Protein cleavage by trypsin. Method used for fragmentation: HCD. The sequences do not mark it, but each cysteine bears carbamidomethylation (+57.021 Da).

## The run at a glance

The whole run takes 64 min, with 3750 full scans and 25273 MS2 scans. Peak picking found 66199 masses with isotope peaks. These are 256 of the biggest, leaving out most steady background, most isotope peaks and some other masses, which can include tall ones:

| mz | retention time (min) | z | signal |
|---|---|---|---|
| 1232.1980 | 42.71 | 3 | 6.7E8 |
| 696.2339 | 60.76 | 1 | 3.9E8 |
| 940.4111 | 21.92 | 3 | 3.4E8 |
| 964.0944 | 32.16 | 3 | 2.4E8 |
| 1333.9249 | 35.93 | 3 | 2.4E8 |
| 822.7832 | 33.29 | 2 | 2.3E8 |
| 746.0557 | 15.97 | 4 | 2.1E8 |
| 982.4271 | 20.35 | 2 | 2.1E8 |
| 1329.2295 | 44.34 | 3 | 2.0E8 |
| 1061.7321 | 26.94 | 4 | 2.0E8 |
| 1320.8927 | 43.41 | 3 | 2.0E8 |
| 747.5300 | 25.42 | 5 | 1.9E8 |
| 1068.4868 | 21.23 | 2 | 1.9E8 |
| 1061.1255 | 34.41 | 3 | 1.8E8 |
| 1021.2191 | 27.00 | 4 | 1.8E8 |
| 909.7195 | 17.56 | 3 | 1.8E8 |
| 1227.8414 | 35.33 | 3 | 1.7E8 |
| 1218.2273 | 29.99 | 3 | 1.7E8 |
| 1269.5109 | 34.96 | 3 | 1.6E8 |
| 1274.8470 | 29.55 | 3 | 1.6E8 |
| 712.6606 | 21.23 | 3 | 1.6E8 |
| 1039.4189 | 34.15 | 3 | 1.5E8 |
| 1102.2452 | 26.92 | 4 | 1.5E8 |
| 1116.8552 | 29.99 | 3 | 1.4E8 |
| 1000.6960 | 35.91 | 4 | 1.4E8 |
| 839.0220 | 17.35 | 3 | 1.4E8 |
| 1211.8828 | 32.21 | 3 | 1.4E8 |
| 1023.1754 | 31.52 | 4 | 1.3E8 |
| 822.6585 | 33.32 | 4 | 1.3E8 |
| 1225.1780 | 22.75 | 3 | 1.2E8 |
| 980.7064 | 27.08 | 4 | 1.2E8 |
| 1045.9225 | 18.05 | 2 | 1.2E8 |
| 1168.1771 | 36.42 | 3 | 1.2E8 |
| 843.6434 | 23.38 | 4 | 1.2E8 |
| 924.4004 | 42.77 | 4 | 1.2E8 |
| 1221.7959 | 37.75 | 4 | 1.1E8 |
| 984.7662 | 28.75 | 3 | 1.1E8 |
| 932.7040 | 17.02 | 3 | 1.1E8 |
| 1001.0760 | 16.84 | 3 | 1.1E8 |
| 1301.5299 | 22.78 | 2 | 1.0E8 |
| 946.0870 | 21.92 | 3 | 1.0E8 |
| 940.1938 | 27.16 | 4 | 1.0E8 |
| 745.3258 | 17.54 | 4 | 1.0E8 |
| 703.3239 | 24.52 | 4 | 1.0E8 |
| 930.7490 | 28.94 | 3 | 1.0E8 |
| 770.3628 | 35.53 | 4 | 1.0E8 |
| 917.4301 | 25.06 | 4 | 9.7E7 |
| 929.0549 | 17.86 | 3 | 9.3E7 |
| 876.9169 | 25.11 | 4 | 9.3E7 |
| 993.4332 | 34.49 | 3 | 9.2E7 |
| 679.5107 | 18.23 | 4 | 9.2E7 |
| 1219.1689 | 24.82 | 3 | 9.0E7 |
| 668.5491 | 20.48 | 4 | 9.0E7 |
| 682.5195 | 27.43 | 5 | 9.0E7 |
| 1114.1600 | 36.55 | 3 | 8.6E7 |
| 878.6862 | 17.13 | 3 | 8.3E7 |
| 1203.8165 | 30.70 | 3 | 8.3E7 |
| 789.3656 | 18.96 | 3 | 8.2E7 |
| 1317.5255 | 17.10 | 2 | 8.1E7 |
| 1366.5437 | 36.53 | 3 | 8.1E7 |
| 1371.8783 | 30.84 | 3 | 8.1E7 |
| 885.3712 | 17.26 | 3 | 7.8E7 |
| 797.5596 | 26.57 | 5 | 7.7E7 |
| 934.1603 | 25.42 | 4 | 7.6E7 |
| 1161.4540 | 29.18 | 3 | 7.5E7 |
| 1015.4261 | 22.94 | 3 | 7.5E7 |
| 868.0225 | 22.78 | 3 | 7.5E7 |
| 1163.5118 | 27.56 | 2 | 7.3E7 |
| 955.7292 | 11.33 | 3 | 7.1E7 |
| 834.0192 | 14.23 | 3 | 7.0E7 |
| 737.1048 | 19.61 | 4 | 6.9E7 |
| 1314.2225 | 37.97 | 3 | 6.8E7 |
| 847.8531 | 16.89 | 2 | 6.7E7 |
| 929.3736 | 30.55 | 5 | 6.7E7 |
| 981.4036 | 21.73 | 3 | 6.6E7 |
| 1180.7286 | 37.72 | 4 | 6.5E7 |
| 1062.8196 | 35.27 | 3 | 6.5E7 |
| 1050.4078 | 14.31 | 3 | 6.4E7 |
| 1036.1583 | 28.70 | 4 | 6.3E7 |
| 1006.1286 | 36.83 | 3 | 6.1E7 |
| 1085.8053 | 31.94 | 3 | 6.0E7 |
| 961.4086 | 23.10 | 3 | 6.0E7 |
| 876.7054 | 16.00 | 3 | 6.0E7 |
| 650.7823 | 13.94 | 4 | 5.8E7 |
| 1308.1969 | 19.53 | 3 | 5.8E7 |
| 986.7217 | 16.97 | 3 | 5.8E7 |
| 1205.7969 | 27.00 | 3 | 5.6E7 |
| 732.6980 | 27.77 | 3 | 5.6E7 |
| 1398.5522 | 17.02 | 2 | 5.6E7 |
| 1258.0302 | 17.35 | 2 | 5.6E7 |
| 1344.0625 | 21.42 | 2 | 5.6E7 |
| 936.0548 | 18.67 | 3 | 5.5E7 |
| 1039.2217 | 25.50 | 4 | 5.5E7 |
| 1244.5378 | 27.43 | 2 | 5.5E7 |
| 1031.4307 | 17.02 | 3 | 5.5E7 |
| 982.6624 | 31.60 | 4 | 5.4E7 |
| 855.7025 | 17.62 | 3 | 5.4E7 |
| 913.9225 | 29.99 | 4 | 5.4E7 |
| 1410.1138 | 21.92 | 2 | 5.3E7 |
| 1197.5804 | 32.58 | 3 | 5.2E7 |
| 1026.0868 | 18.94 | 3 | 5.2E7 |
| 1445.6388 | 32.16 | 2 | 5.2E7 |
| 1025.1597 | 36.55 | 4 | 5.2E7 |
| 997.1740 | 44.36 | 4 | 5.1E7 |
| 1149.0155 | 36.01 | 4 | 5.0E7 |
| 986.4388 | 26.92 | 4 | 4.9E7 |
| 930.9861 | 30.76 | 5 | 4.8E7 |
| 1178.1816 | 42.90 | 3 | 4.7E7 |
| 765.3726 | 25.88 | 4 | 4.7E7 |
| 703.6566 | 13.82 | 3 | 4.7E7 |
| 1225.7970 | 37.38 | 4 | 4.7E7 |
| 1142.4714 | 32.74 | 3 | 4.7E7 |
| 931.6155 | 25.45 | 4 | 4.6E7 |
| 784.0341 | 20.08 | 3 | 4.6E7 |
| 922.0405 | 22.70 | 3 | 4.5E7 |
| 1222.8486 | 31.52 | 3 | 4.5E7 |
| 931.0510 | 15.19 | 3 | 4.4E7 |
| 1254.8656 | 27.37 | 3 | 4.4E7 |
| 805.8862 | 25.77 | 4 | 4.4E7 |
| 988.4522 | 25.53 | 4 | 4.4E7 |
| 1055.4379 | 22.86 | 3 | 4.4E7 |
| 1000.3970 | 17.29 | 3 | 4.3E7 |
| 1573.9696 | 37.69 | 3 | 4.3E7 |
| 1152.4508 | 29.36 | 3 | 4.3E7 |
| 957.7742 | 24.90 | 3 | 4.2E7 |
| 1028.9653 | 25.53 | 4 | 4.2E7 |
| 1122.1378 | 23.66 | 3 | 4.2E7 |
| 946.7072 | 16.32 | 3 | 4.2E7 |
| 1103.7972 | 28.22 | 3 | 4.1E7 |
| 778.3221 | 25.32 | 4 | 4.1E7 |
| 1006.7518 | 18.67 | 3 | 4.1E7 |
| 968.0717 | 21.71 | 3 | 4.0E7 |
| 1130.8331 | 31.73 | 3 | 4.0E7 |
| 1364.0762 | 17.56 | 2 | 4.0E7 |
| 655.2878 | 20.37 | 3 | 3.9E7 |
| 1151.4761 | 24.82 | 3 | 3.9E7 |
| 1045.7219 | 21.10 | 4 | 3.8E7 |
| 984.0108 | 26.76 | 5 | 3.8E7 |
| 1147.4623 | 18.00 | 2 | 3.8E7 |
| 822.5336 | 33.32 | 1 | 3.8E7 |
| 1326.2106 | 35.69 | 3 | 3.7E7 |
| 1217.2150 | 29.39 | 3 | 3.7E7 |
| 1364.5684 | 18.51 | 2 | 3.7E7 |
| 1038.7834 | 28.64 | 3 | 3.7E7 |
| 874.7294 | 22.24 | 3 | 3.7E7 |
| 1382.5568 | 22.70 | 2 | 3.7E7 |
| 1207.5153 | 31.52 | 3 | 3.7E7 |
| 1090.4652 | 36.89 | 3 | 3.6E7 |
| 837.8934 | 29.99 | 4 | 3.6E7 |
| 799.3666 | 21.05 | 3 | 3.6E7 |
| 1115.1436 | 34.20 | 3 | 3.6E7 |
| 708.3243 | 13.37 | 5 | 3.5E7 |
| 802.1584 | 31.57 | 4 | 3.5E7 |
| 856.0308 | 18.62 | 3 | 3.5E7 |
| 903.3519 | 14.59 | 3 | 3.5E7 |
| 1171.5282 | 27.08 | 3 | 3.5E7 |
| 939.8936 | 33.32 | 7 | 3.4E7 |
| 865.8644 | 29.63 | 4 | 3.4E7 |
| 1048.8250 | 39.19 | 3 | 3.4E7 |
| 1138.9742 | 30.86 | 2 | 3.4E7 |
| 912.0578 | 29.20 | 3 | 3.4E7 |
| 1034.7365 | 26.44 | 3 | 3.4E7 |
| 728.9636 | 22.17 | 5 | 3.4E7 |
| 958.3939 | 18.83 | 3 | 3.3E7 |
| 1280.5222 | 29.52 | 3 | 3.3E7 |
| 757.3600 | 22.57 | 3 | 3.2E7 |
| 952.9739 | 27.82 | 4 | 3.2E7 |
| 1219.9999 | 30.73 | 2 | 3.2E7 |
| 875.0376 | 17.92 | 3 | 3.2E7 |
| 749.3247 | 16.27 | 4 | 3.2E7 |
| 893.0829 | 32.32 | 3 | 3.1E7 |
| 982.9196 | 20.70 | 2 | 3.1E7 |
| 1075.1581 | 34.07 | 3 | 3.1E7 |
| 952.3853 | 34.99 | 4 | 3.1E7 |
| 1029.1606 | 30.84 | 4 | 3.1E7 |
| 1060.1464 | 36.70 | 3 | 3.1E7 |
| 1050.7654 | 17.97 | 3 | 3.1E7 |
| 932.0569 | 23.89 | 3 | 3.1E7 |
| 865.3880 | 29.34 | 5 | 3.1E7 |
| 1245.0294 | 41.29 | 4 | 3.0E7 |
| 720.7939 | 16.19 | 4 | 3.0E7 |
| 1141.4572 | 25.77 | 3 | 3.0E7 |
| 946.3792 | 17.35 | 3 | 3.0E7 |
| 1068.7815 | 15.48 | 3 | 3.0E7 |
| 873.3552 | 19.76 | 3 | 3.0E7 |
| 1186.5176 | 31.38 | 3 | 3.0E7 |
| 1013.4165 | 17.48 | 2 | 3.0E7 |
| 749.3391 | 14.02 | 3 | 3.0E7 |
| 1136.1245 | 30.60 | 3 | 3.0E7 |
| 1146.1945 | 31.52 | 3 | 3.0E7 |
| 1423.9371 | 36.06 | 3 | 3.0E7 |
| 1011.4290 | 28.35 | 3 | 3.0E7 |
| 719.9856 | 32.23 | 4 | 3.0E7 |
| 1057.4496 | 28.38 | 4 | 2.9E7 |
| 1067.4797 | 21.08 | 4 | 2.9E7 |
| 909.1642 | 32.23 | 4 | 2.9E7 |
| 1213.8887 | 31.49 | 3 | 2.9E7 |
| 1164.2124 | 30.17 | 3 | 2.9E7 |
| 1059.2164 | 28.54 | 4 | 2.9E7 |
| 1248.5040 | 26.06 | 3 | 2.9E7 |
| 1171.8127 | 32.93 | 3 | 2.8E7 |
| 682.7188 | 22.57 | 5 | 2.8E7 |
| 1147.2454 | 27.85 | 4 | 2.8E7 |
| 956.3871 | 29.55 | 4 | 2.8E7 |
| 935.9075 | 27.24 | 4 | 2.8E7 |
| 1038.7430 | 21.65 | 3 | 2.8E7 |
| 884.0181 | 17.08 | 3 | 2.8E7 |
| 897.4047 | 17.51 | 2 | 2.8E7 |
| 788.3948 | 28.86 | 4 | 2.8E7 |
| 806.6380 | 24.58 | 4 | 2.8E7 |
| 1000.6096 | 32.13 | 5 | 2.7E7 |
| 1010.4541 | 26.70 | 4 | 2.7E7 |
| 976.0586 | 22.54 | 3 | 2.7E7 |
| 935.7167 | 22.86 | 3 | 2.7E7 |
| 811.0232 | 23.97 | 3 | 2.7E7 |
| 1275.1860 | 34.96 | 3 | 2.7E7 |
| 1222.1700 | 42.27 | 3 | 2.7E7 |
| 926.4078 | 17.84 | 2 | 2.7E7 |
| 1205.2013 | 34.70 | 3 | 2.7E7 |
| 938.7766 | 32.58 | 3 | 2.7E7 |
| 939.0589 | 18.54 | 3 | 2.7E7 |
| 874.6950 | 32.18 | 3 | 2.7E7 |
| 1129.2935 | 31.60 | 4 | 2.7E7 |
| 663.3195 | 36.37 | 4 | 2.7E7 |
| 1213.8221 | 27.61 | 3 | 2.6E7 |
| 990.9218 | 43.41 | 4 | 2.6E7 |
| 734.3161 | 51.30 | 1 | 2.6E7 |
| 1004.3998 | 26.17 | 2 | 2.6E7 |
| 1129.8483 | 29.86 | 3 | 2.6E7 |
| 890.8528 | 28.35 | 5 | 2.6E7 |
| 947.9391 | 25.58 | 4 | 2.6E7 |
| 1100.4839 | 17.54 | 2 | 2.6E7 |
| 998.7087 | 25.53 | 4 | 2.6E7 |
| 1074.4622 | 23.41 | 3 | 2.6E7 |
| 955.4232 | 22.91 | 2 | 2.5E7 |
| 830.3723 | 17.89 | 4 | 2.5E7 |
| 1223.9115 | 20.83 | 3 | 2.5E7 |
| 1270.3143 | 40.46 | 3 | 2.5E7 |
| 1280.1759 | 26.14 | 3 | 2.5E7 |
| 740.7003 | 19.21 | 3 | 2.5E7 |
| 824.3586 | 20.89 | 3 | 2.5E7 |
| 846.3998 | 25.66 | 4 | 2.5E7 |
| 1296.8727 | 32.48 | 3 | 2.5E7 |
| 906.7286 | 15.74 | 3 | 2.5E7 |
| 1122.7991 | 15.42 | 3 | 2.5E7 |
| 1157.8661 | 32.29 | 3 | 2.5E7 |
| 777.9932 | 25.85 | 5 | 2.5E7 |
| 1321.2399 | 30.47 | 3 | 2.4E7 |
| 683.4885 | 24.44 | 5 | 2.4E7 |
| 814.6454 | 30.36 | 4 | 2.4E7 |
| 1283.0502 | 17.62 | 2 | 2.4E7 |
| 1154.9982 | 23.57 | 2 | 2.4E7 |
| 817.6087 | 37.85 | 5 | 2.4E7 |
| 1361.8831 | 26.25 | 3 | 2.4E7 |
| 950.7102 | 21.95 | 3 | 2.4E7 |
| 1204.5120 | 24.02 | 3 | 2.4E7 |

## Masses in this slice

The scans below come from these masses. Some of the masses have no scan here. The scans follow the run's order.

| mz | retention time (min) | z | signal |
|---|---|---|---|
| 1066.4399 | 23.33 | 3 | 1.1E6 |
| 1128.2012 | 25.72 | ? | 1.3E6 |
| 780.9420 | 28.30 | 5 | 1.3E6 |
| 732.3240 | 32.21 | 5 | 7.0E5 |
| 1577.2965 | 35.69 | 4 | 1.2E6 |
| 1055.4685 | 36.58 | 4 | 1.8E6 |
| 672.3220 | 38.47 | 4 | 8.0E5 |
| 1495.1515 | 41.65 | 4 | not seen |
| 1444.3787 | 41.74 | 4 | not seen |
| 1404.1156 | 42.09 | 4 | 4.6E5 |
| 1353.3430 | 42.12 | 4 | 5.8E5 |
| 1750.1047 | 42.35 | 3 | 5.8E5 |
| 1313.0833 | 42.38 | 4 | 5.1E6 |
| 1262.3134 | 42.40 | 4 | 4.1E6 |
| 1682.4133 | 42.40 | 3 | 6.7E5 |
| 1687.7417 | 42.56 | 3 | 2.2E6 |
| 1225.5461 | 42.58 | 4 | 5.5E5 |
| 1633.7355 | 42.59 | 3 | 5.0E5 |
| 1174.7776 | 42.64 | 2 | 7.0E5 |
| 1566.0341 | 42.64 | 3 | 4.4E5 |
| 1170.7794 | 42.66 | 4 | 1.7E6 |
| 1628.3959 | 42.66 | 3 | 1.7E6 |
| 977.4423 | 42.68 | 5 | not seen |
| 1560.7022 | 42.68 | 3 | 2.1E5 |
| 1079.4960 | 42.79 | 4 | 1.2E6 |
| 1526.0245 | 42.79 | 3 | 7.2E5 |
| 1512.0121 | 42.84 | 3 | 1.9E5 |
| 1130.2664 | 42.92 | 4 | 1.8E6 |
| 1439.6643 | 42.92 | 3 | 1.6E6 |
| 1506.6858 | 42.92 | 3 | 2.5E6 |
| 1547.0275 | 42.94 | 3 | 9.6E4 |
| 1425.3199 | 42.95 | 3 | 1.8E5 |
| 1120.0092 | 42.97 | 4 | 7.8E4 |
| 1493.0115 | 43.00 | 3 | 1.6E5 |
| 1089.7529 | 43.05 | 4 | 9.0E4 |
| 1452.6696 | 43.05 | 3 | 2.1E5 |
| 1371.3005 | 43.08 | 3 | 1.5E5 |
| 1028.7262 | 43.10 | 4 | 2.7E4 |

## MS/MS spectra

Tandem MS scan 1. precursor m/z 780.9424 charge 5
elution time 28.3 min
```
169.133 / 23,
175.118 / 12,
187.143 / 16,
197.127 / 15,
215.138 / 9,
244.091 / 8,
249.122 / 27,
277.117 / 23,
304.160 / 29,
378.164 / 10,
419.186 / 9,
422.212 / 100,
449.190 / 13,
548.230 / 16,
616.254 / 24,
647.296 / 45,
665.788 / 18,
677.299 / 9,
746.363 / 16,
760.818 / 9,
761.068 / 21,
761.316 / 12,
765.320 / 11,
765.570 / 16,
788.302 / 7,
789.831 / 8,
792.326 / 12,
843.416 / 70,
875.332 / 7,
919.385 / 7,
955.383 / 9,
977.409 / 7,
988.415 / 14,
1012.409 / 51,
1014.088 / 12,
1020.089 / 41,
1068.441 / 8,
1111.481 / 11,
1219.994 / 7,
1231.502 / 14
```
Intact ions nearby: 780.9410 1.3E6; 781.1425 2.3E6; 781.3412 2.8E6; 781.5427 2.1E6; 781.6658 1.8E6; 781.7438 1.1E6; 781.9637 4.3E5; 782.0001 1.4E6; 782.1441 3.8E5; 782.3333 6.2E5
Peak labels: y1 +R 175.118; y2 +E 304.160; y3 +D 419.186; y4 +E 548.230; y5 +V 647.296; y6 +V 746.363; y7 +P 843.416; y7++ 422.212; b2 +FE 277.117; b3 +T 378.164; b26+++ 1020.089; a2 249.122; internal-PV-CO 169.133; internal-TL-CO 187.143; internal-PV 197.127; internal-TL 215.138
Potential peptides:
- FETLEPEVSHEETEHSYHVEETDSSEPVVEDER | 90%

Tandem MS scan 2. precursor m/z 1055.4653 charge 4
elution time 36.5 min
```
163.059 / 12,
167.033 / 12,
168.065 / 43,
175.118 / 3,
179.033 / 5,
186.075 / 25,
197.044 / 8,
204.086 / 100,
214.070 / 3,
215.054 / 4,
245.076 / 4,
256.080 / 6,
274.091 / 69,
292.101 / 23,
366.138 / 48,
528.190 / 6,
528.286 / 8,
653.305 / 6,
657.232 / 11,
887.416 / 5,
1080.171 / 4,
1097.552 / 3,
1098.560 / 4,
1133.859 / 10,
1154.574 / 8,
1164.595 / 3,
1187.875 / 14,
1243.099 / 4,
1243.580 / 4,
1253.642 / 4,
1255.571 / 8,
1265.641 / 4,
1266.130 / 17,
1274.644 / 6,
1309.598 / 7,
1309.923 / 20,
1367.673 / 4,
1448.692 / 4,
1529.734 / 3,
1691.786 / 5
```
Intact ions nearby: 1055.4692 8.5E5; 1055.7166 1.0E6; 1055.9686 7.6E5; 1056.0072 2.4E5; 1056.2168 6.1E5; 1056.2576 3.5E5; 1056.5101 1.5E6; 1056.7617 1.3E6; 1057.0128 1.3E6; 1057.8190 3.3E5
Peak labels: -
Potential peptides: unidentified

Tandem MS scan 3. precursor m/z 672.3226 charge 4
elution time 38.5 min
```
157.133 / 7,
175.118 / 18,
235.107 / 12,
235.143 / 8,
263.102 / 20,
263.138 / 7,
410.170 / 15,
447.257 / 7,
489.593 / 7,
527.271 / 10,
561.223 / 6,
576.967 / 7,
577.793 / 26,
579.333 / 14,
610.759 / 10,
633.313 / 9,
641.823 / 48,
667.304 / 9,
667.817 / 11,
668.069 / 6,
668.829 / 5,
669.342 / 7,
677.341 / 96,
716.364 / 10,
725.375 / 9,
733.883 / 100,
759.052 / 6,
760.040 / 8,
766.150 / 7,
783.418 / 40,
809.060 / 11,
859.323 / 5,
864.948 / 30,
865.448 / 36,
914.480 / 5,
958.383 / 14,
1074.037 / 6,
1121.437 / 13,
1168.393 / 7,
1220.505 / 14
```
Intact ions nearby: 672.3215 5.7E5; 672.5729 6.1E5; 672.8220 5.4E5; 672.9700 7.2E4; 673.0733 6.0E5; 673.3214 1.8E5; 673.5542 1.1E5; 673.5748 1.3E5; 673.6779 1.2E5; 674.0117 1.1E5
Peak labels: y1 +R 175.118; y5 579.333; y8++ +GTR 447.257; y9++ +C 527.271; y10++ +T 577.793; y11++ +Q 641.823; y12++ +A 677.341; y13++ +L 733.883; y13+++ 489.593; y14++ +V 783.418; y15++ +Y 864.948; y15+++ 576.967; y16++ +V 914.480; b2 +FD 263.102; b3 +F 410.170; b8 958.383; b9 +Y 1121.437; b10 +V 1220.505; y11-NH3++ 633.313; y12-NH3++ 668.829; y13-NH3++ 725.375; a2 235.107; precursor-H2O++++ 667.817; precursor-NH3++++ 668.069; internal-VY-CO 235.143; internal-VY 263.138; y15++ isotope 865.448
Potential peptides:
- FDFMGTCVYVLAQTCGTRPGLHR | 99%

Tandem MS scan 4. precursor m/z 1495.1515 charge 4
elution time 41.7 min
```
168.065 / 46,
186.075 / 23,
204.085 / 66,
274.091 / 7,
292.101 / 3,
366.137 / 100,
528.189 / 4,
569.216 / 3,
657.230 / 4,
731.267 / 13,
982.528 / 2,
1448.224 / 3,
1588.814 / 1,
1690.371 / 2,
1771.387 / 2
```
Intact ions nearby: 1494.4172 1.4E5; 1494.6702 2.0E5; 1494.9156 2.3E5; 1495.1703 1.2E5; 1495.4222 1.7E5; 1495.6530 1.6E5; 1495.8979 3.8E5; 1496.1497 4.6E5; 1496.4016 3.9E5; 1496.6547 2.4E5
Peak labels: -
Potential peptides: no peptide assigned

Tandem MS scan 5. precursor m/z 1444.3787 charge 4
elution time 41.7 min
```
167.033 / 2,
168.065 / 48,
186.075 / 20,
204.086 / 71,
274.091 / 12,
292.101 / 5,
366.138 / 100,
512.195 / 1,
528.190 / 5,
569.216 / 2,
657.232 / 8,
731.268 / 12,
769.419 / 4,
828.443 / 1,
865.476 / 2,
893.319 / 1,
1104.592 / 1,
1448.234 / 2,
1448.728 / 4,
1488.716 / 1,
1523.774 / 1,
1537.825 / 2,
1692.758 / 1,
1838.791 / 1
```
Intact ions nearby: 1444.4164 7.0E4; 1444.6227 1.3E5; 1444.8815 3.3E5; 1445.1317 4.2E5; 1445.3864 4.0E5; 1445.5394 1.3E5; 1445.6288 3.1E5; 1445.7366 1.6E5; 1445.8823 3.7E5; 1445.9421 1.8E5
Peak labels: -
Potential peptides: no peptide assigned

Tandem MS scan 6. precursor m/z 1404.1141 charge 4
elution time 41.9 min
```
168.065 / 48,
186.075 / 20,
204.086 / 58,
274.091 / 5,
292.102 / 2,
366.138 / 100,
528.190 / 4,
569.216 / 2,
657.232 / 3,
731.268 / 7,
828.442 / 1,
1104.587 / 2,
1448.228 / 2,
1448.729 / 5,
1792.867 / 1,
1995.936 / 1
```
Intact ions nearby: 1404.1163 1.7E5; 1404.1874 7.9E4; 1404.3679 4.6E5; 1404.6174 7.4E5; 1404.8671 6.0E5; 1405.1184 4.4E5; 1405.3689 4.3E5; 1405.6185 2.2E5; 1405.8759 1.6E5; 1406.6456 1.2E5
Peak labels: -
Potential peptides: no peptide assigned

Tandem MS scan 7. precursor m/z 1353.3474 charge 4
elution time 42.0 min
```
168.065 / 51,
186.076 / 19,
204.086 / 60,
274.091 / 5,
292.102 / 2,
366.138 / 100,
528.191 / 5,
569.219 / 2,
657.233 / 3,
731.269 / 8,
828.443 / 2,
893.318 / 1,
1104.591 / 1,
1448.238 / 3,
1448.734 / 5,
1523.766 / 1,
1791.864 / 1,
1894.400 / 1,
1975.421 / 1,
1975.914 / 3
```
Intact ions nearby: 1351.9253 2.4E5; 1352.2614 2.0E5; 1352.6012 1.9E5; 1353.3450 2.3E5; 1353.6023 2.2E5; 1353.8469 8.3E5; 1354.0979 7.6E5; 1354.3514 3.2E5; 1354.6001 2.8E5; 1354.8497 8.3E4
Peak labels: -
Potential peptides: no reliable match

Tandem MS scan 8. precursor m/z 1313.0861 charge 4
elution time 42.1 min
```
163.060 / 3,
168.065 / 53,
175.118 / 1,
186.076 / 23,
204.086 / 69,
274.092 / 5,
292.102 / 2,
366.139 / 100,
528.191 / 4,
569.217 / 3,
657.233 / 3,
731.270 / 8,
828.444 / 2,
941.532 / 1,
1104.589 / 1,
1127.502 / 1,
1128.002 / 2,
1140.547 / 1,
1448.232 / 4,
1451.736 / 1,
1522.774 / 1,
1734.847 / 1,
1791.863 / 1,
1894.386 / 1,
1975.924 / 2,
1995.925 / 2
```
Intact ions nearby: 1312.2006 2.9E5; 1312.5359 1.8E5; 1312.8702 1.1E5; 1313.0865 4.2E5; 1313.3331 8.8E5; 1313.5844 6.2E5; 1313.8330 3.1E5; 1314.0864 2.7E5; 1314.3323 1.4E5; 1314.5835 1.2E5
Peak labels: -
Potential peptides: unidentified

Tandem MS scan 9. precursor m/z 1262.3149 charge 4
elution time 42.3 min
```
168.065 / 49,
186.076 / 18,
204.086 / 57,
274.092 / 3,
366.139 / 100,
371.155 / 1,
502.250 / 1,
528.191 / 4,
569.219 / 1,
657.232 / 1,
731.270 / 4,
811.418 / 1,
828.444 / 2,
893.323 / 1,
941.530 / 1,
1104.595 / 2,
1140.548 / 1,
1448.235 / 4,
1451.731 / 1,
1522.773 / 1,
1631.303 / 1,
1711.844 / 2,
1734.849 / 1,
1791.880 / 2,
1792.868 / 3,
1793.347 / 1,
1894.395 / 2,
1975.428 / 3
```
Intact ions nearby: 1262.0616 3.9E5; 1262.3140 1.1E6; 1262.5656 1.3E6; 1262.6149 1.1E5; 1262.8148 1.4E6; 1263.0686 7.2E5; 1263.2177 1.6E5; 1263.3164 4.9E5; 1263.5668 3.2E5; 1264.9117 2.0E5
Peak labels: -
Potential peptides: unknown

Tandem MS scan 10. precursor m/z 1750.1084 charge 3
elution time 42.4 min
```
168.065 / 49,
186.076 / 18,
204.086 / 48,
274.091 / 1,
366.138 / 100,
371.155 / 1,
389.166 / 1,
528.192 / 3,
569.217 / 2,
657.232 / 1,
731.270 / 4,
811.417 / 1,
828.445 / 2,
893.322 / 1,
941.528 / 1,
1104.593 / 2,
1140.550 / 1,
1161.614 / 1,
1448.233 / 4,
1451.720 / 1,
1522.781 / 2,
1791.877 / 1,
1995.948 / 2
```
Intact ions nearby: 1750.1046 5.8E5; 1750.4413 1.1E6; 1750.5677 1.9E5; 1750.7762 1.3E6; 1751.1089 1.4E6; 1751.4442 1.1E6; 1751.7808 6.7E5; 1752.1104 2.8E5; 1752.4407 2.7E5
Peak labels: -
Potential peptides: unknown

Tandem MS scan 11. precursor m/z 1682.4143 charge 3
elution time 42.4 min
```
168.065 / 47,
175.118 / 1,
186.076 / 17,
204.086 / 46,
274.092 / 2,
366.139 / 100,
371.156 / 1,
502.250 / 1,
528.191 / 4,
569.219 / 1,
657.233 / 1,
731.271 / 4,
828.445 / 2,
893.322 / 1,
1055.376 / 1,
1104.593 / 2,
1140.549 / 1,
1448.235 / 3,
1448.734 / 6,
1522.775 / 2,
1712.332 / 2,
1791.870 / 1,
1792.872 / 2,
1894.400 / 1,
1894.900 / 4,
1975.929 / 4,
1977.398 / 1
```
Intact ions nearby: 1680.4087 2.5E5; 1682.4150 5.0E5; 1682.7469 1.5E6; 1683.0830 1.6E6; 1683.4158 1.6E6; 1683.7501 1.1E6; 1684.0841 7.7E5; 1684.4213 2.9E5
Peak labels: -
Potential peptides: none found

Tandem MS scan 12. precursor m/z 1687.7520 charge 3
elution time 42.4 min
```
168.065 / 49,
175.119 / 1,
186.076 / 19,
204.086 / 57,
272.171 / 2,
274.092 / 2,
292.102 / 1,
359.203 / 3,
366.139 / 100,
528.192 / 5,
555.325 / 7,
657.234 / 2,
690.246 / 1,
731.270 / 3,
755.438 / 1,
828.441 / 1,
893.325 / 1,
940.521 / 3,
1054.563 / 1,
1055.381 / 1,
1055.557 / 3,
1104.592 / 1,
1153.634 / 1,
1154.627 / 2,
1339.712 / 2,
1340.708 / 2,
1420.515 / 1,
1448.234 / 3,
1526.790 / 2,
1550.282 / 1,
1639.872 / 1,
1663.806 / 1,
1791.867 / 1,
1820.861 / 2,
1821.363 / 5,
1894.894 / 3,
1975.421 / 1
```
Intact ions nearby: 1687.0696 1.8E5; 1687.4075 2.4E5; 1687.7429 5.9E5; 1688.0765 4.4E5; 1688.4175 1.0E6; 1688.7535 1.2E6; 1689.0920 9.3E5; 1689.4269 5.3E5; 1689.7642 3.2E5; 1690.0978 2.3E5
Peak labels: -
Potential peptides: no peptide assigned

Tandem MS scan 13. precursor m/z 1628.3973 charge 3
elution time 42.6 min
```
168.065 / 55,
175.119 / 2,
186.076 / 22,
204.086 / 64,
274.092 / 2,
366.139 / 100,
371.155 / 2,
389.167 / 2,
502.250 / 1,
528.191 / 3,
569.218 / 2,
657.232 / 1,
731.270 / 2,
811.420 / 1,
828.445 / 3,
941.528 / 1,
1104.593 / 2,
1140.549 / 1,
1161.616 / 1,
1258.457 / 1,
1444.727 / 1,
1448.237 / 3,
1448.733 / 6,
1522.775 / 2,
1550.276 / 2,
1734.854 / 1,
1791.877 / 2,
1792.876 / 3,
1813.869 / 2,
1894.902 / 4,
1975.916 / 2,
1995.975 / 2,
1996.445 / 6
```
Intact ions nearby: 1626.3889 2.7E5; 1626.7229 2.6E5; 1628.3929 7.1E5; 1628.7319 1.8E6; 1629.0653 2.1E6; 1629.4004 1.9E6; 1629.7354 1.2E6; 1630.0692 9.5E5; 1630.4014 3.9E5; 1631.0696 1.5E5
Peak labels: -
Potential peptides: unassigned

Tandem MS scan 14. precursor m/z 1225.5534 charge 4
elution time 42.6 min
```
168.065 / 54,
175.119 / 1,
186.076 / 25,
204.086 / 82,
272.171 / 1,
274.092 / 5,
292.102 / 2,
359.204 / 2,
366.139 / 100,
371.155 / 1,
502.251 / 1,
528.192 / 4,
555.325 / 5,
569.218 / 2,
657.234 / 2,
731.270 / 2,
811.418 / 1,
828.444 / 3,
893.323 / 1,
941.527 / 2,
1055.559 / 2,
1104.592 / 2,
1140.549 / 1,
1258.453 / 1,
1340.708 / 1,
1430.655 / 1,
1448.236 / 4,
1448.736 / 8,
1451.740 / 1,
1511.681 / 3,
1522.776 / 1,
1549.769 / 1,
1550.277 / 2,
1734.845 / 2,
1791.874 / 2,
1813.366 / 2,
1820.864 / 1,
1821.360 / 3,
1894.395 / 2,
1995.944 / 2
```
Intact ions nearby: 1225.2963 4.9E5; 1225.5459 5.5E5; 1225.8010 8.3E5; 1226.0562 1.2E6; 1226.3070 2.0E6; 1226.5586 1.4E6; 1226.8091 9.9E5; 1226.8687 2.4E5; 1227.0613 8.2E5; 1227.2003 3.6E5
Peak labels: y1 +R 175.119; b5 502.251; b8 +LNV 828.444; b9 +L 941.527; b10 +Y 1104.592; y16-NH3 1734.845; b4-H2O 371.155; b8-NH3 811.418; HexNAc-2H2O oxonium 168.065; HexNAc-H2O oxonium 186.076; HexNAc oxonium 204.086; NeuAc-H2O oxonium 274.092; NeuAc oxonium 292.102; HexHexNAc oxonium 366.139; Hex2HexNAc oxonium 528.192; HexHexNAcNeuAc oxonium 657.234; Y1++ 1448.236; Y2++ 1549.769; Y1++ isotope 1448.736; Y2++ isotope 1550.277
Potential peptides:
- SDSVILNVLYGPDAPTISPLN[+2204.7724]TSYR selected as M+2 | 90%

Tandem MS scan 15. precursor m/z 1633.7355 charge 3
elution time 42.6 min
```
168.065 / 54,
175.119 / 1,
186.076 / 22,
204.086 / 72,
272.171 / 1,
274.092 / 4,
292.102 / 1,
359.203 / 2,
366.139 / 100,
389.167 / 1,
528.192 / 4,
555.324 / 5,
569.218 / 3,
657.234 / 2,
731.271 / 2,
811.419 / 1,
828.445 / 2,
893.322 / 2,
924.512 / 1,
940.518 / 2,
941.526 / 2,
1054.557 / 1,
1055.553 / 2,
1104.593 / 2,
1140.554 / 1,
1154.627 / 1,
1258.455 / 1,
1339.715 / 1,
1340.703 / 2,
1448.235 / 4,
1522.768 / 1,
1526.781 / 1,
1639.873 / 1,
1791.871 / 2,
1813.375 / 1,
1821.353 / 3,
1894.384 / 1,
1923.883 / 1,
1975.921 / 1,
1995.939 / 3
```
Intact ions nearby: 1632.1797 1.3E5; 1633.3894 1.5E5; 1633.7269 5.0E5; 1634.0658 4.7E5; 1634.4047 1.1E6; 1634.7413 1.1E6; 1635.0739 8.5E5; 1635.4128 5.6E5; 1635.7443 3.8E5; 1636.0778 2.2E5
Peak labels: -
Potential peptides: no reliable match

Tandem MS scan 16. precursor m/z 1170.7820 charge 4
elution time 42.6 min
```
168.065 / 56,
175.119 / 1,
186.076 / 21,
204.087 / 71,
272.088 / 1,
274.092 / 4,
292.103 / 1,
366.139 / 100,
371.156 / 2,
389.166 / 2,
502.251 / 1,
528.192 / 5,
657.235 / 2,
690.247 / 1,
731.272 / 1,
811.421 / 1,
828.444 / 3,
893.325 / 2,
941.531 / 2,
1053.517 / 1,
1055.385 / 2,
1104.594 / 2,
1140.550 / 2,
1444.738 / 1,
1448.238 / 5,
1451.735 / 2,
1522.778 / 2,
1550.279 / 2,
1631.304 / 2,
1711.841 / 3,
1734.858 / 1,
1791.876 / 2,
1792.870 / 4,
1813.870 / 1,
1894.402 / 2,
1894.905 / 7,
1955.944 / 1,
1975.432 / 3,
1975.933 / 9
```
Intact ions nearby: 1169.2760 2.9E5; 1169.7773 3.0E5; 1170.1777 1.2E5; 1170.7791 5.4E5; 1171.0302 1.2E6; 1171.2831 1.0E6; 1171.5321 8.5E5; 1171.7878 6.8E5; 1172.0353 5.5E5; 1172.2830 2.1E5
Peak labels: y1 +R 175.119; b4 389.166; b5 +I 502.251; b8 +LNV 828.444; b9 +L 941.531; b10 +Y 1104.594; b14 1444.738; b3-H2O 272.088; b4-H2O 371.156; b8-NH3 811.421; HexNAc-2H2O oxonium 168.065; HexNAc-H2O oxonium 186.076; HexNAc oxonium 204.087; HexHexNAc oxonium 366.139; Hex2HexNAc oxonium 528.192; Y1++ 1448.238; Y4++ 1711.841
Potential peptides:
- SDSVILNVLYGPDAPTISPLNTSYR carrying about 1988 Da of N-glycan of unsettled composition | 90%

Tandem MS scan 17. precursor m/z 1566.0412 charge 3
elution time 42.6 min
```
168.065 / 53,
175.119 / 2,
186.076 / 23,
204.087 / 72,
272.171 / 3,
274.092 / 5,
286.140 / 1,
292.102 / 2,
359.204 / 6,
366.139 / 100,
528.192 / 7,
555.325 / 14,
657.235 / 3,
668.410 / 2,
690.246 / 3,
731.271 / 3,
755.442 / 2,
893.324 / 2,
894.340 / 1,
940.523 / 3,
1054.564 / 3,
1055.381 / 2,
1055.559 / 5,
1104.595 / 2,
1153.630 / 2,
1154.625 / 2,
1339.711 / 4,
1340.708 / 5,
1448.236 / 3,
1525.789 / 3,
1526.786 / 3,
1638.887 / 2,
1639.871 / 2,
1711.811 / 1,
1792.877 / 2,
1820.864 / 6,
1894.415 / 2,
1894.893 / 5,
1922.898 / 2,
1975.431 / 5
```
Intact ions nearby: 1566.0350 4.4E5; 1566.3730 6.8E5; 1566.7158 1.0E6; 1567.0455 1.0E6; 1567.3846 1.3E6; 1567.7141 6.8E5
Peak labels: -
Potential peptides: unknown

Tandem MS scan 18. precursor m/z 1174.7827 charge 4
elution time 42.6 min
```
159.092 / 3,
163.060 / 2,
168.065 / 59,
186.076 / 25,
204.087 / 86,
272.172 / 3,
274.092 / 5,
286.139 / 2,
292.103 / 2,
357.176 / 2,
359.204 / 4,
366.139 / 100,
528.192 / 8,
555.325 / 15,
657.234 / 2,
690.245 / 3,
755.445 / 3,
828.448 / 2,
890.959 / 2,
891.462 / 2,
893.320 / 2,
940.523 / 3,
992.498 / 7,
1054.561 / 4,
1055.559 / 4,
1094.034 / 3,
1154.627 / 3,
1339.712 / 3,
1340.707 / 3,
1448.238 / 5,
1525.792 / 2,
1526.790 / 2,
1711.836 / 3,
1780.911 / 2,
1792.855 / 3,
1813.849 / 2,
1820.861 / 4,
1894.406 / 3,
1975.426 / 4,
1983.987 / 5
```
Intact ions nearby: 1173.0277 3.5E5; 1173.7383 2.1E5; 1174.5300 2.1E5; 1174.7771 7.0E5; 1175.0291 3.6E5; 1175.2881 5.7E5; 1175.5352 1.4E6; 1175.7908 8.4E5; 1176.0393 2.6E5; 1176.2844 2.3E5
Peak labels: -
Potential peptides: not identified

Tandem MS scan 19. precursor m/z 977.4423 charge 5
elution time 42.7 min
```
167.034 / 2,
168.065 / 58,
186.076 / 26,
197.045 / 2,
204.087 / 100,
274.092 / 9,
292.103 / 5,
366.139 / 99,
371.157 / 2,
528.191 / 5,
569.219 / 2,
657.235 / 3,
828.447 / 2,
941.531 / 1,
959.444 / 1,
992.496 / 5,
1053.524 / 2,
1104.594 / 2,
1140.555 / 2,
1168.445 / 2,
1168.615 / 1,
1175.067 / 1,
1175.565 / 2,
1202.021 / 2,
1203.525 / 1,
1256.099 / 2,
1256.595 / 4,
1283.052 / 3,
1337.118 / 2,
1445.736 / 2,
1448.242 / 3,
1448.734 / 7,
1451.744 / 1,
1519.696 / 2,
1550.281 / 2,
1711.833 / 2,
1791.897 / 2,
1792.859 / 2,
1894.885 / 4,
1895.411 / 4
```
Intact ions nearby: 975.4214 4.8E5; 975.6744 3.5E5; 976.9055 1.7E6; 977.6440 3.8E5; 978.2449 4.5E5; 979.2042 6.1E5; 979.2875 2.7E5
Peak labels: -
Potential peptides: no reliable match

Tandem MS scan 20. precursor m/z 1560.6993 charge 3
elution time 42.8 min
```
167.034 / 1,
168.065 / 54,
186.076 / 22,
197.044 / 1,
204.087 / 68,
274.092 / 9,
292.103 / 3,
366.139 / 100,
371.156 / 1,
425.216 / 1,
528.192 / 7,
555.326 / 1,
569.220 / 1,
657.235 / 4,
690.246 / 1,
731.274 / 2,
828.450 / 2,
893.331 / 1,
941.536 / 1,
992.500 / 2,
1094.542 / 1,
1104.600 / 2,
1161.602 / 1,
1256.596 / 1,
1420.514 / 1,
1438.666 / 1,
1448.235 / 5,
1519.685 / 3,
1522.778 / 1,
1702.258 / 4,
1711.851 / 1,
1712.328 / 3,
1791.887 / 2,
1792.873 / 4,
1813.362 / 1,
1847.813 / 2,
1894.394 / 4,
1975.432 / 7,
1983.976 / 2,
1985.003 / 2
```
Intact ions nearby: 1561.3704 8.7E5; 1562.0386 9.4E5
Peak labels: y3 +SYR 425.216; b8 828.450; b9 +L 941.536; b10 +Y 1104.600; b4-H2O 371.156; HexNAc-2H2O oxonium 168.065; HexNAc-H2O oxonium 186.076; HexNAc oxonium 204.087; HexHexNAc oxonium 366.139; Hex2HexNAc oxonium 528.192; Y1++ 1448.235; Y5++ 1792.873
Potential peptides:
- SDSVILNVLYGPDAPTISPLNTSYR plus an N-glycan near 1988 Da; its composition is open | 90%

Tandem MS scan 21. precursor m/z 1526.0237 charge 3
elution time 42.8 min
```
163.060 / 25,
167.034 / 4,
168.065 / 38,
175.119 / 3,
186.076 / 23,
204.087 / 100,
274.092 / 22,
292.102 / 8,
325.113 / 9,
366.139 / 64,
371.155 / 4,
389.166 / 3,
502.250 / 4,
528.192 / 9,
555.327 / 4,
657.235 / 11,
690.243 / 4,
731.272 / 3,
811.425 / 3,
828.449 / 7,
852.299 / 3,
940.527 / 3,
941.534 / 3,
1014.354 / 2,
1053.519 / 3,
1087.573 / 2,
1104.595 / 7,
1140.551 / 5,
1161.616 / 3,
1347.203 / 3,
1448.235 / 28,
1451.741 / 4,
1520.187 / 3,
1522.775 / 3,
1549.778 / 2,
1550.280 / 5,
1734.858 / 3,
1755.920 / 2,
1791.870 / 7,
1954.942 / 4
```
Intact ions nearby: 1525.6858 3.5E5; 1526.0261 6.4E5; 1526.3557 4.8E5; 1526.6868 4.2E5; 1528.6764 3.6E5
Peak labels: y1 +R 175.119; b4 389.166; b5 +I 502.250; b8 +LNV 828.449; b9 +L 941.534; b10 +Y 1104.595; b11 +G 1161.616; b17 1755.920; b4-H2O 371.155; b8-NH3 811.425; b10-NH3 1087.573; HexNAc-2H2O oxonium 168.065; HexNAc-H2O oxonium 186.076; HexNAc oxonium 204.087; NeuAc-H2O oxonium 274.092; NeuAc oxonium 292.102; HexHexNAc oxonium 366.139; Hex2HexNAc oxonium 528.192; HexHexNAcNeuAc oxonium 657.235; Y1++ 1448.235; Y2++ 1549.778; Y2++ isotope 1550.280
Potential peptides:
- SDSVILNVLYGPDAPTISPLNTSYR with an N-glycan of about 1882 Da, composition not settled, taking the precursor as the M+2 isotope peak | 90%

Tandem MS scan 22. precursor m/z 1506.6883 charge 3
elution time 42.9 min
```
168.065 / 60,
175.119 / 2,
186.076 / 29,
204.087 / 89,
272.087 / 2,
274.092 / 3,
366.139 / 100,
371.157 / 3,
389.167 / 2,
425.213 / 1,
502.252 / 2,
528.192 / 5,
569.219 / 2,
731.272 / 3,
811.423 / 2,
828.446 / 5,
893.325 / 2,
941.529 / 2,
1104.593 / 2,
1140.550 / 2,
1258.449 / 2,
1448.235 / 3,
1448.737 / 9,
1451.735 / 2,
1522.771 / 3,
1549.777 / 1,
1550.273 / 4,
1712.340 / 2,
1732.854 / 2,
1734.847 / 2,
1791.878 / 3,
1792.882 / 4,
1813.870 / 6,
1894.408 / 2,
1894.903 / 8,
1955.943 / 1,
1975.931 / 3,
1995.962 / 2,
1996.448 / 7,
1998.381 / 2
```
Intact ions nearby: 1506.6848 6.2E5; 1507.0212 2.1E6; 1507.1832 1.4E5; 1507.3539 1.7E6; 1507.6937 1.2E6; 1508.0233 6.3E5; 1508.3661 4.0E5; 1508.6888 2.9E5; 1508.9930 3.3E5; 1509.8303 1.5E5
Peak labels: y1 +R 175.119; y3 +SY 425.213; b4 389.167; b5 +I 502.252; b8 +LNV 828.446; b9 +L 941.529; b10 +Y 1104.593; y16-NH3 1734.847; b3-H2O 272.087; b4-H2O 371.157; b8-NH3 811.423; HexNAc-2H2O oxonium 168.065; HexNAc-H2O oxonium 186.076; HexNAc oxonium 204.087; HexHexNAc oxonium 366.139; Hex2HexNAc oxonium 528.192; Y1++ 1448.235; Y2++ 1549.777; Y1++ isotope 1448.737; Y2++ isotope 1550.273
Potential peptides:
- SDSVILNVLYGPDAPTISPLNTSYR with an N-glycan of about 1826 Da, composition not settled | 90%

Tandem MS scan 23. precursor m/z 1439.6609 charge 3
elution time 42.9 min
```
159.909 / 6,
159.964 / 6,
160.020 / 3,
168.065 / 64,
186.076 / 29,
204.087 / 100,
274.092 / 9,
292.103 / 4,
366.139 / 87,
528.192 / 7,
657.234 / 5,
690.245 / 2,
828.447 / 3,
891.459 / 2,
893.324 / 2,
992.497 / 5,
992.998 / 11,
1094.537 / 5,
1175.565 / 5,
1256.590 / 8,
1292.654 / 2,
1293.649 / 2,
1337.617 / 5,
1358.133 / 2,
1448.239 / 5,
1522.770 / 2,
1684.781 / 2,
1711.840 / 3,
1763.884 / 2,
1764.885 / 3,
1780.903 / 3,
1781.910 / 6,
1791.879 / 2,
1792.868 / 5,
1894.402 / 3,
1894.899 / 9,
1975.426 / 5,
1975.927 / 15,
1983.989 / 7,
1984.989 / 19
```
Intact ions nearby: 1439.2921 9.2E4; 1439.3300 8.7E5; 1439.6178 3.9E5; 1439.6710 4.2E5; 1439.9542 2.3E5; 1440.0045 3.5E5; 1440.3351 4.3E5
Peak labels: -
Potential peptides: unknown

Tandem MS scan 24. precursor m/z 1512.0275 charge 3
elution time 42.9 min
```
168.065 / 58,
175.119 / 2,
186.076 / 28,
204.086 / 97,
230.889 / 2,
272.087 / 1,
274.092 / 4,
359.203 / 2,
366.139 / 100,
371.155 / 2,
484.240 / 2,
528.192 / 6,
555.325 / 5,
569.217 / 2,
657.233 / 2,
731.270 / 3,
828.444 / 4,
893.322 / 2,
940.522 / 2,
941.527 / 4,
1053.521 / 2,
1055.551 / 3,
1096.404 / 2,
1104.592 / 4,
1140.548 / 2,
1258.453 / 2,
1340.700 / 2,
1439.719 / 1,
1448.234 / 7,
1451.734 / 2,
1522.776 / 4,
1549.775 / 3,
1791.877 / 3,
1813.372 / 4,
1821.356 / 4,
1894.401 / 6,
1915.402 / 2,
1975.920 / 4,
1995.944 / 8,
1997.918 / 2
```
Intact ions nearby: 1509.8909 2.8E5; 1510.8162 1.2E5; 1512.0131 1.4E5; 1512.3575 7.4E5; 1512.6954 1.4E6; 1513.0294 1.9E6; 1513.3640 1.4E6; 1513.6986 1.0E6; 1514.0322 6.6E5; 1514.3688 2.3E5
Peak labels: -
Potential peptides: unknown

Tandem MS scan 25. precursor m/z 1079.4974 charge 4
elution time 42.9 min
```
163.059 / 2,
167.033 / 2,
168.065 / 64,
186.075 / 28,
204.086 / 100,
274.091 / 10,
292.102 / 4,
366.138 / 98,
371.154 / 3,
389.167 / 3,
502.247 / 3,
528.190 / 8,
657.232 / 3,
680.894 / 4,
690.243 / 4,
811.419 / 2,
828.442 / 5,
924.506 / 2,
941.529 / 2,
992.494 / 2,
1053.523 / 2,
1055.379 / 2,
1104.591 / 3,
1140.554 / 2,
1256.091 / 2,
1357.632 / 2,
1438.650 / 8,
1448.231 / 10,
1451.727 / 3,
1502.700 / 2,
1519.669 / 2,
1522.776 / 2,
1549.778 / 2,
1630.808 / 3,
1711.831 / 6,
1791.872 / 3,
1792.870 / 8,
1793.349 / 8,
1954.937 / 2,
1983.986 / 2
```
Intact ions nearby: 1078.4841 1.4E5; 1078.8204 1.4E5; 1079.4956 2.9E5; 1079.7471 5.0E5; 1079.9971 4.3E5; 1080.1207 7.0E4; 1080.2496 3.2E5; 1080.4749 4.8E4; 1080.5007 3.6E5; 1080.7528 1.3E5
Peak labels: b4 389.167; b5 +I 502.247; b8 +LNV 828.442; b9 +L 941.529; b10 +Y 1104.591; b4-H2O 371.154; b8-NH3 811.419; b9-NH3 924.506; HexNAc-2H2O oxonium 168.065; HexNAc-H2O oxonium 186.075; HexNAc oxonium 204.086; HexHexNAc oxonium 366.138; Hex2HexNAc oxonium 528.190; Y1++ 1448.231; Y2++ 1549.778; Y3++ 1630.808; Y4++ 1711.831; Y5++ 1792.870
Potential peptides:
- SDSVILNVLYGPDAPTISPLNTSYR carrying about 1623 Da of N-glycan of unsettled composition | 90%

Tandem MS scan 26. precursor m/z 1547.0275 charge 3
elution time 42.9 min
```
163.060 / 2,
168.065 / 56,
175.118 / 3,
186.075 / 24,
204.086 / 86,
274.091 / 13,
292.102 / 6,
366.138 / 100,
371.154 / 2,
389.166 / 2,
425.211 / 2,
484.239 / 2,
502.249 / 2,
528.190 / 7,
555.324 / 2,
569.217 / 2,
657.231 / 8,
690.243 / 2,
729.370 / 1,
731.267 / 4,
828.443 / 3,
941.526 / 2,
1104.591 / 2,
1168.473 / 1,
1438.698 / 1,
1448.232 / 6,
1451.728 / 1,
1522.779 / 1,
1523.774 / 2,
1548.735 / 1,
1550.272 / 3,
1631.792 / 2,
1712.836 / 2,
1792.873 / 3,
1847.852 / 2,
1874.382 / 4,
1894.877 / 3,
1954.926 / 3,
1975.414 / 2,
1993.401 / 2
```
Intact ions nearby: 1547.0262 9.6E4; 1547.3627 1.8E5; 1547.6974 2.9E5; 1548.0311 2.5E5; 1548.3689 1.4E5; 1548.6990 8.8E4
Peak labels: -
Potential peptides: unidentified

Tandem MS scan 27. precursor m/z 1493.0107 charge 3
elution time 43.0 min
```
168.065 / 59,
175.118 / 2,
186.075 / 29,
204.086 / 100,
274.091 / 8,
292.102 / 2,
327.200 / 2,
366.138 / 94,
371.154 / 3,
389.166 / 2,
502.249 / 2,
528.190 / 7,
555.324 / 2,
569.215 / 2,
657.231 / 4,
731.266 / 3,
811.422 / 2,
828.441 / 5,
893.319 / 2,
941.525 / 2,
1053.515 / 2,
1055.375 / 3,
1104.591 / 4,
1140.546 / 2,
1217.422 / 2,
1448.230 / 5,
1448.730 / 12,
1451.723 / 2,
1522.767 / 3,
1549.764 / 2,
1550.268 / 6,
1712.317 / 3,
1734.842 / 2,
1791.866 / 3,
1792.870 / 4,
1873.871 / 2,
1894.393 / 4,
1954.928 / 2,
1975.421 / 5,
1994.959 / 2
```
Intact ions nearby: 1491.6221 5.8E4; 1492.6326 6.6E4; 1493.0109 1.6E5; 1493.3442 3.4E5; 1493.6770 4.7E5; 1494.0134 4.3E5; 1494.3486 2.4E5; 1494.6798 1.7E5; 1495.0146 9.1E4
Peak labels: y1 +R 175.118; b4 389.166; b5 +I 502.249; b8 +LNV 828.441; b9 +L 941.525; b10 +Y 1104.591; y16-NH3 1734.842; b4-H2O 371.154; b8-NH3 811.422; HexNAc-2H2O oxonium 168.065; HexNAc-H2O oxonium 186.075; HexNAc oxonium 204.086; HexHexNAc oxonium 366.138; Hex2HexNAc oxonium 528.190; Y1++ 1448.230; Y2++ 1549.764; internal-LNV 327.200; Y1++ isotope 1448.730; Y2++ isotope 1550.268
Potential peptides:
- SDSVILNVLYGPDAPTISPLNTSYR plus an N-glycan near 1785 Da; its composition is open | 90%

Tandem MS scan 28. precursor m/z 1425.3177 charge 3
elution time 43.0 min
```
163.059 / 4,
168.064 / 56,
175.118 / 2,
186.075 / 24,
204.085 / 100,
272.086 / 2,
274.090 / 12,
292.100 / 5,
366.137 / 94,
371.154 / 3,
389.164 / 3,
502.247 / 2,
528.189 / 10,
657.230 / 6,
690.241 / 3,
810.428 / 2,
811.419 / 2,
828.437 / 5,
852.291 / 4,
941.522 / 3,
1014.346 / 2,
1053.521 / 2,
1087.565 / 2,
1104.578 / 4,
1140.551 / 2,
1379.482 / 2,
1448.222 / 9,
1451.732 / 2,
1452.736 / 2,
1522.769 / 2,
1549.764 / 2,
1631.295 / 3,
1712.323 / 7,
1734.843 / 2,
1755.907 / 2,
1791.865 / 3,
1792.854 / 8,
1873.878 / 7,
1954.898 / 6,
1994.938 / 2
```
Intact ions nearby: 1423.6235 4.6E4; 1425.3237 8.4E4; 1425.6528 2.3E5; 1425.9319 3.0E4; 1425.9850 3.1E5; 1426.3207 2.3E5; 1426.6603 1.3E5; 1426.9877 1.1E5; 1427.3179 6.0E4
Peak labels: y1 +R 175.118; b4 389.164; b5 +I 502.247; b8 +LNV 828.437; b9 +L 941.522; b10 +Y 1104.578; b17 1755.907; b3-H2O 272.086; b4-H2O 371.154; b8-H2O 810.428; b8-NH3 811.419; b10-NH3 1087.565; HexNAc-2H2O oxonium 168.064; HexNAc-H2O oxonium 186.075; HexNAc oxonium 204.085; HexHexNAc oxonium 366.137; Hex2HexNAc oxonium 528.189; Y1++ 1448.222; Y2++ 1549.764; Y5++ 1792.854
Potential peptides:
- SDSVILNVLYGPDAPTISPLNTSYR carrying about 1582 Da of N-glycan of unsettled composition | 90%

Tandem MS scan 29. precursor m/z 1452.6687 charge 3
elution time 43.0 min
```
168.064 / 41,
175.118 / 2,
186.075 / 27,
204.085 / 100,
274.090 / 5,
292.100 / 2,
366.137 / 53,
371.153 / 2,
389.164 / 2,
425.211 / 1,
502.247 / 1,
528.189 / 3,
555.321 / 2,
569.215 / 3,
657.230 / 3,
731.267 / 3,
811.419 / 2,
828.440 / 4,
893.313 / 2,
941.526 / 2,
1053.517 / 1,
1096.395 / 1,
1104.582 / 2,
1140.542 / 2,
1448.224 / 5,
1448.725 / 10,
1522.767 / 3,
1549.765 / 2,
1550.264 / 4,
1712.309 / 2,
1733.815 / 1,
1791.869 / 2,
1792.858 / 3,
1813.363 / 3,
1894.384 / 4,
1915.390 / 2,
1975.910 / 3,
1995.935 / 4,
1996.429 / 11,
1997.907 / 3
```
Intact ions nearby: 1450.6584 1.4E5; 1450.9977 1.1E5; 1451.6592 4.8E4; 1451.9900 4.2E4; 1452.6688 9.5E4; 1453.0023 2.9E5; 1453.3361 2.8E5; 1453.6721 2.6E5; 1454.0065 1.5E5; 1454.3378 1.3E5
Peak labels: y1 +R 175.118; y3 +SY 425.211; b4 389.164; b5 +I 502.247; b8 +LNV 828.440; b9 +L 941.526; b10 +Y 1104.582; b4-H2O 371.153; b8-NH3 811.419; HexNAc-2H2O oxonium 168.064; HexNAc-H2O oxonium 186.075; HexNAc oxonium 204.085; HexHexNAc oxonium 366.137; Hex2HexNAc oxonium 528.189; Y1++ 1448.224; Y2++ 1549.765; Y1++ isotope 1448.725; Y2++ isotope 1550.264
Potential peptides:
- SDSVILNVLYGPDAPTISPLNTSYR, glycosylated (about 1664 Da of glycan, composition uncertain) | 90%

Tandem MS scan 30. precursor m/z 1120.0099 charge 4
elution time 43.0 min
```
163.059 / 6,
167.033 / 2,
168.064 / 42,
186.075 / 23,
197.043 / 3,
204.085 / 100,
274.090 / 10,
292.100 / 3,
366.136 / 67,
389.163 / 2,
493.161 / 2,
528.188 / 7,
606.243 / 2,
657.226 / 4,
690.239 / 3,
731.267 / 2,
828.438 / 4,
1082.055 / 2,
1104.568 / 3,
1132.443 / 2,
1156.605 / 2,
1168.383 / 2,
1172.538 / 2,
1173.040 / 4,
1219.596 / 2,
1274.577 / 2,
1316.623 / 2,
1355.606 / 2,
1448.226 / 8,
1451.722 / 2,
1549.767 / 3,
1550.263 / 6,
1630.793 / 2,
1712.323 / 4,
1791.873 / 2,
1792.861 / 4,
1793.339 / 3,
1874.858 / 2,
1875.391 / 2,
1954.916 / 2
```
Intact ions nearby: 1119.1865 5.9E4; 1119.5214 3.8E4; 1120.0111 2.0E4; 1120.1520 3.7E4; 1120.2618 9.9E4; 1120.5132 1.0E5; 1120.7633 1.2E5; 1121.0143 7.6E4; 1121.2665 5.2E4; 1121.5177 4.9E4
Peak labels: -
Potential peptides: unknown

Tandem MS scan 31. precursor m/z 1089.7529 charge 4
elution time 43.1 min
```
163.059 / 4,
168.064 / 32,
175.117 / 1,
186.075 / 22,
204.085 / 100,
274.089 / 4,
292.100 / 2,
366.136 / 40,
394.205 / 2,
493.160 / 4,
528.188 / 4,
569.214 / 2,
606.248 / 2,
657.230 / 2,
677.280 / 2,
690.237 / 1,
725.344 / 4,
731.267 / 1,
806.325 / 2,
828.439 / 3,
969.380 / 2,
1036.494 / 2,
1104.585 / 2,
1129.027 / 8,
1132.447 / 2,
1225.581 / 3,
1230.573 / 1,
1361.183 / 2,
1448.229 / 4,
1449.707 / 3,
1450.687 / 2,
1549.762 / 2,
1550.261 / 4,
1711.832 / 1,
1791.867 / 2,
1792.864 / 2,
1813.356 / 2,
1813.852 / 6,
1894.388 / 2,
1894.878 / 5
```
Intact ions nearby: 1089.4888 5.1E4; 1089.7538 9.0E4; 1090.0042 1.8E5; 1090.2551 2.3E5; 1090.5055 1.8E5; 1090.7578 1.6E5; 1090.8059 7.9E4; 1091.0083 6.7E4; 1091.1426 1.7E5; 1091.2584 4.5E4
Peak labels: -
Potential peptides: unidentified

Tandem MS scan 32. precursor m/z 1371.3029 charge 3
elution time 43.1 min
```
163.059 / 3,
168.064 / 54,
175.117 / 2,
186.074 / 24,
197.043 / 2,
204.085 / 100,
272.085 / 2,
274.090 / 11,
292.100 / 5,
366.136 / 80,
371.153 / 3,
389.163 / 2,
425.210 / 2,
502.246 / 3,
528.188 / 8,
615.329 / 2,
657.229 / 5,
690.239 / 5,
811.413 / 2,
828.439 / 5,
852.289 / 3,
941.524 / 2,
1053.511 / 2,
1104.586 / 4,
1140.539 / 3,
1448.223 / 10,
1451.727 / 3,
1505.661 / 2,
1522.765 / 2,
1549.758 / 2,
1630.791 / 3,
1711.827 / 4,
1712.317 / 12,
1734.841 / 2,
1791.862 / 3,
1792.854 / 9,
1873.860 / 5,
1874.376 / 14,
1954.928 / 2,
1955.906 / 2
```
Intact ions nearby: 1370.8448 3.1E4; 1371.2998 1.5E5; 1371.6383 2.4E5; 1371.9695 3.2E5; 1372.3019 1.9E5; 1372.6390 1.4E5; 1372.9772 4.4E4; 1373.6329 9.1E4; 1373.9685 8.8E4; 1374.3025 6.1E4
Peak labels: y1 +R 175.117; y3 +SY 425.210; b4 389.163; b5 +I 502.246; b6 +L 615.329; b8 +NV 828.439; b9 +L 941.524; b10 +Y 1104.586; b3-H2O 272.085; b4-H2O 371.153; b8-NH3 811.413; HexNAc-2H2O oxonium 168.064; HexNAc-H2O oxonium 186.074; HexNAc oxonium 204.085; HexHexNAc oxonium 366.136; Hex2HexNAc oxonium 528.188; Y1++ 1448.223; Y2++ 1549.758; Y3++ 1630.791; Y4++ 1711.827; Y5++ 1792.854; Y4++ isotope 1712.317
Potential peptides:
- SDSVILNVLYGPDAPTISPLNTSYR plus an N-glycan near 1420 Da; its composition is open | 90%

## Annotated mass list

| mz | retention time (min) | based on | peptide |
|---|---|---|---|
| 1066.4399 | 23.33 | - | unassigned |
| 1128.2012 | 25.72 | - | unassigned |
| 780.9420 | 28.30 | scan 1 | FETLEPEVSHEETEHSYHVEETDSSEPVVEDER |
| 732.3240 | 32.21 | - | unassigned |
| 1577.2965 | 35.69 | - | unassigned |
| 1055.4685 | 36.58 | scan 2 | unassigned |
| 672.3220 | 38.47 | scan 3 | FDFMGTCVYVLAQTCGTRPGLHR |
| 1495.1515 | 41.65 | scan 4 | unassigned |
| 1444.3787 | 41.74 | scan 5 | unassigned |
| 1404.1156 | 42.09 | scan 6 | unassigned |
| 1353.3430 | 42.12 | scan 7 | unassigned |
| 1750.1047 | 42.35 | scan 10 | unassigned |
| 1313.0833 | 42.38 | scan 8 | unassigned |
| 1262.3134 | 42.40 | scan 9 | unassigned |
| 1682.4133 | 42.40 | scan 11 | unassigned |
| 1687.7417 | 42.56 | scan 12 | unassigned |
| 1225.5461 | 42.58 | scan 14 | SDSVILNVLYGPDAPTISPLN[+2204.7724]TSYR selected as M+2 |
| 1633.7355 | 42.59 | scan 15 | unassigned |
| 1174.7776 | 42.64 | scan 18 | unassigned |
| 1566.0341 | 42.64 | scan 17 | unassigned |
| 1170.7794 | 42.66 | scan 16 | SDSVILNVLYGPDAPTISPLNTSYR with an N-glycan of about 1988 Da, composition not settled |
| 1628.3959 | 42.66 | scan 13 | unassigned |
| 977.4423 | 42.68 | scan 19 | unassigned |
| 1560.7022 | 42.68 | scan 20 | SDSVILNVLYGPDAPTISPLNTSYR carrying about 1988 Da of N-glycan of unsettled composition |
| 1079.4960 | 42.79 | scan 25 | SDSVILNVLYGPDAPTISPLNTSYR, glycosylated (about 1623 Da of glycan, composition uncertain) |
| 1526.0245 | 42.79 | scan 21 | SDSVILNVLYGPDAPTISPLNTSYR, glycosylated (about 1882 Da of glycan, composition uncertain), taking the precursor as the M+2 isotope peak |
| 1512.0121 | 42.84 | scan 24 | unassigned |
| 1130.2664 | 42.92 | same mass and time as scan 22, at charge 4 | SDSVILNVLYGPDAPTISPLNTSYR plus an N-glycan near 1826 Da; its composition is open |
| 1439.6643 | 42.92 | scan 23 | unassigned |
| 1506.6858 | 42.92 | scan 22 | SDSVILNVLYGPDAPTISPLNTSYR plus an N-glycan near 1826 Da; its composition is open |
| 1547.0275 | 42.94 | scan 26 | unassigned |
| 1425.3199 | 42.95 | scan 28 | SDSVILNVLYGPDAPTISPLNTSYR, glycosylated (about 1582 Da of glycan, composition uncertain) |
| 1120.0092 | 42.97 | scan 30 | unassigned |
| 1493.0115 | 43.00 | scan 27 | SDSVILNVLYGPDAPTISPLNTSYR, glycosylated (about 1785 Da of glycan, composition uncertain) |
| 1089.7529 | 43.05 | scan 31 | unassigned |
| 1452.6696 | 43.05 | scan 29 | SDSVILNVLYGPDAPTISPLNTSYR, glycosylated (about 1664 Da of glycan, composition uncertain) |
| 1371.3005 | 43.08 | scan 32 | SDSVILNVLYGPDAPTISPLNTSYR plus an N-glycan near 1420 Da; its composition is open |
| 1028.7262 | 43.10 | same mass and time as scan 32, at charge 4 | SDSVILNVLYGPDAPTISPLNTSYR, glycosylated (about 1420 Da of glycan, composition uncertain) |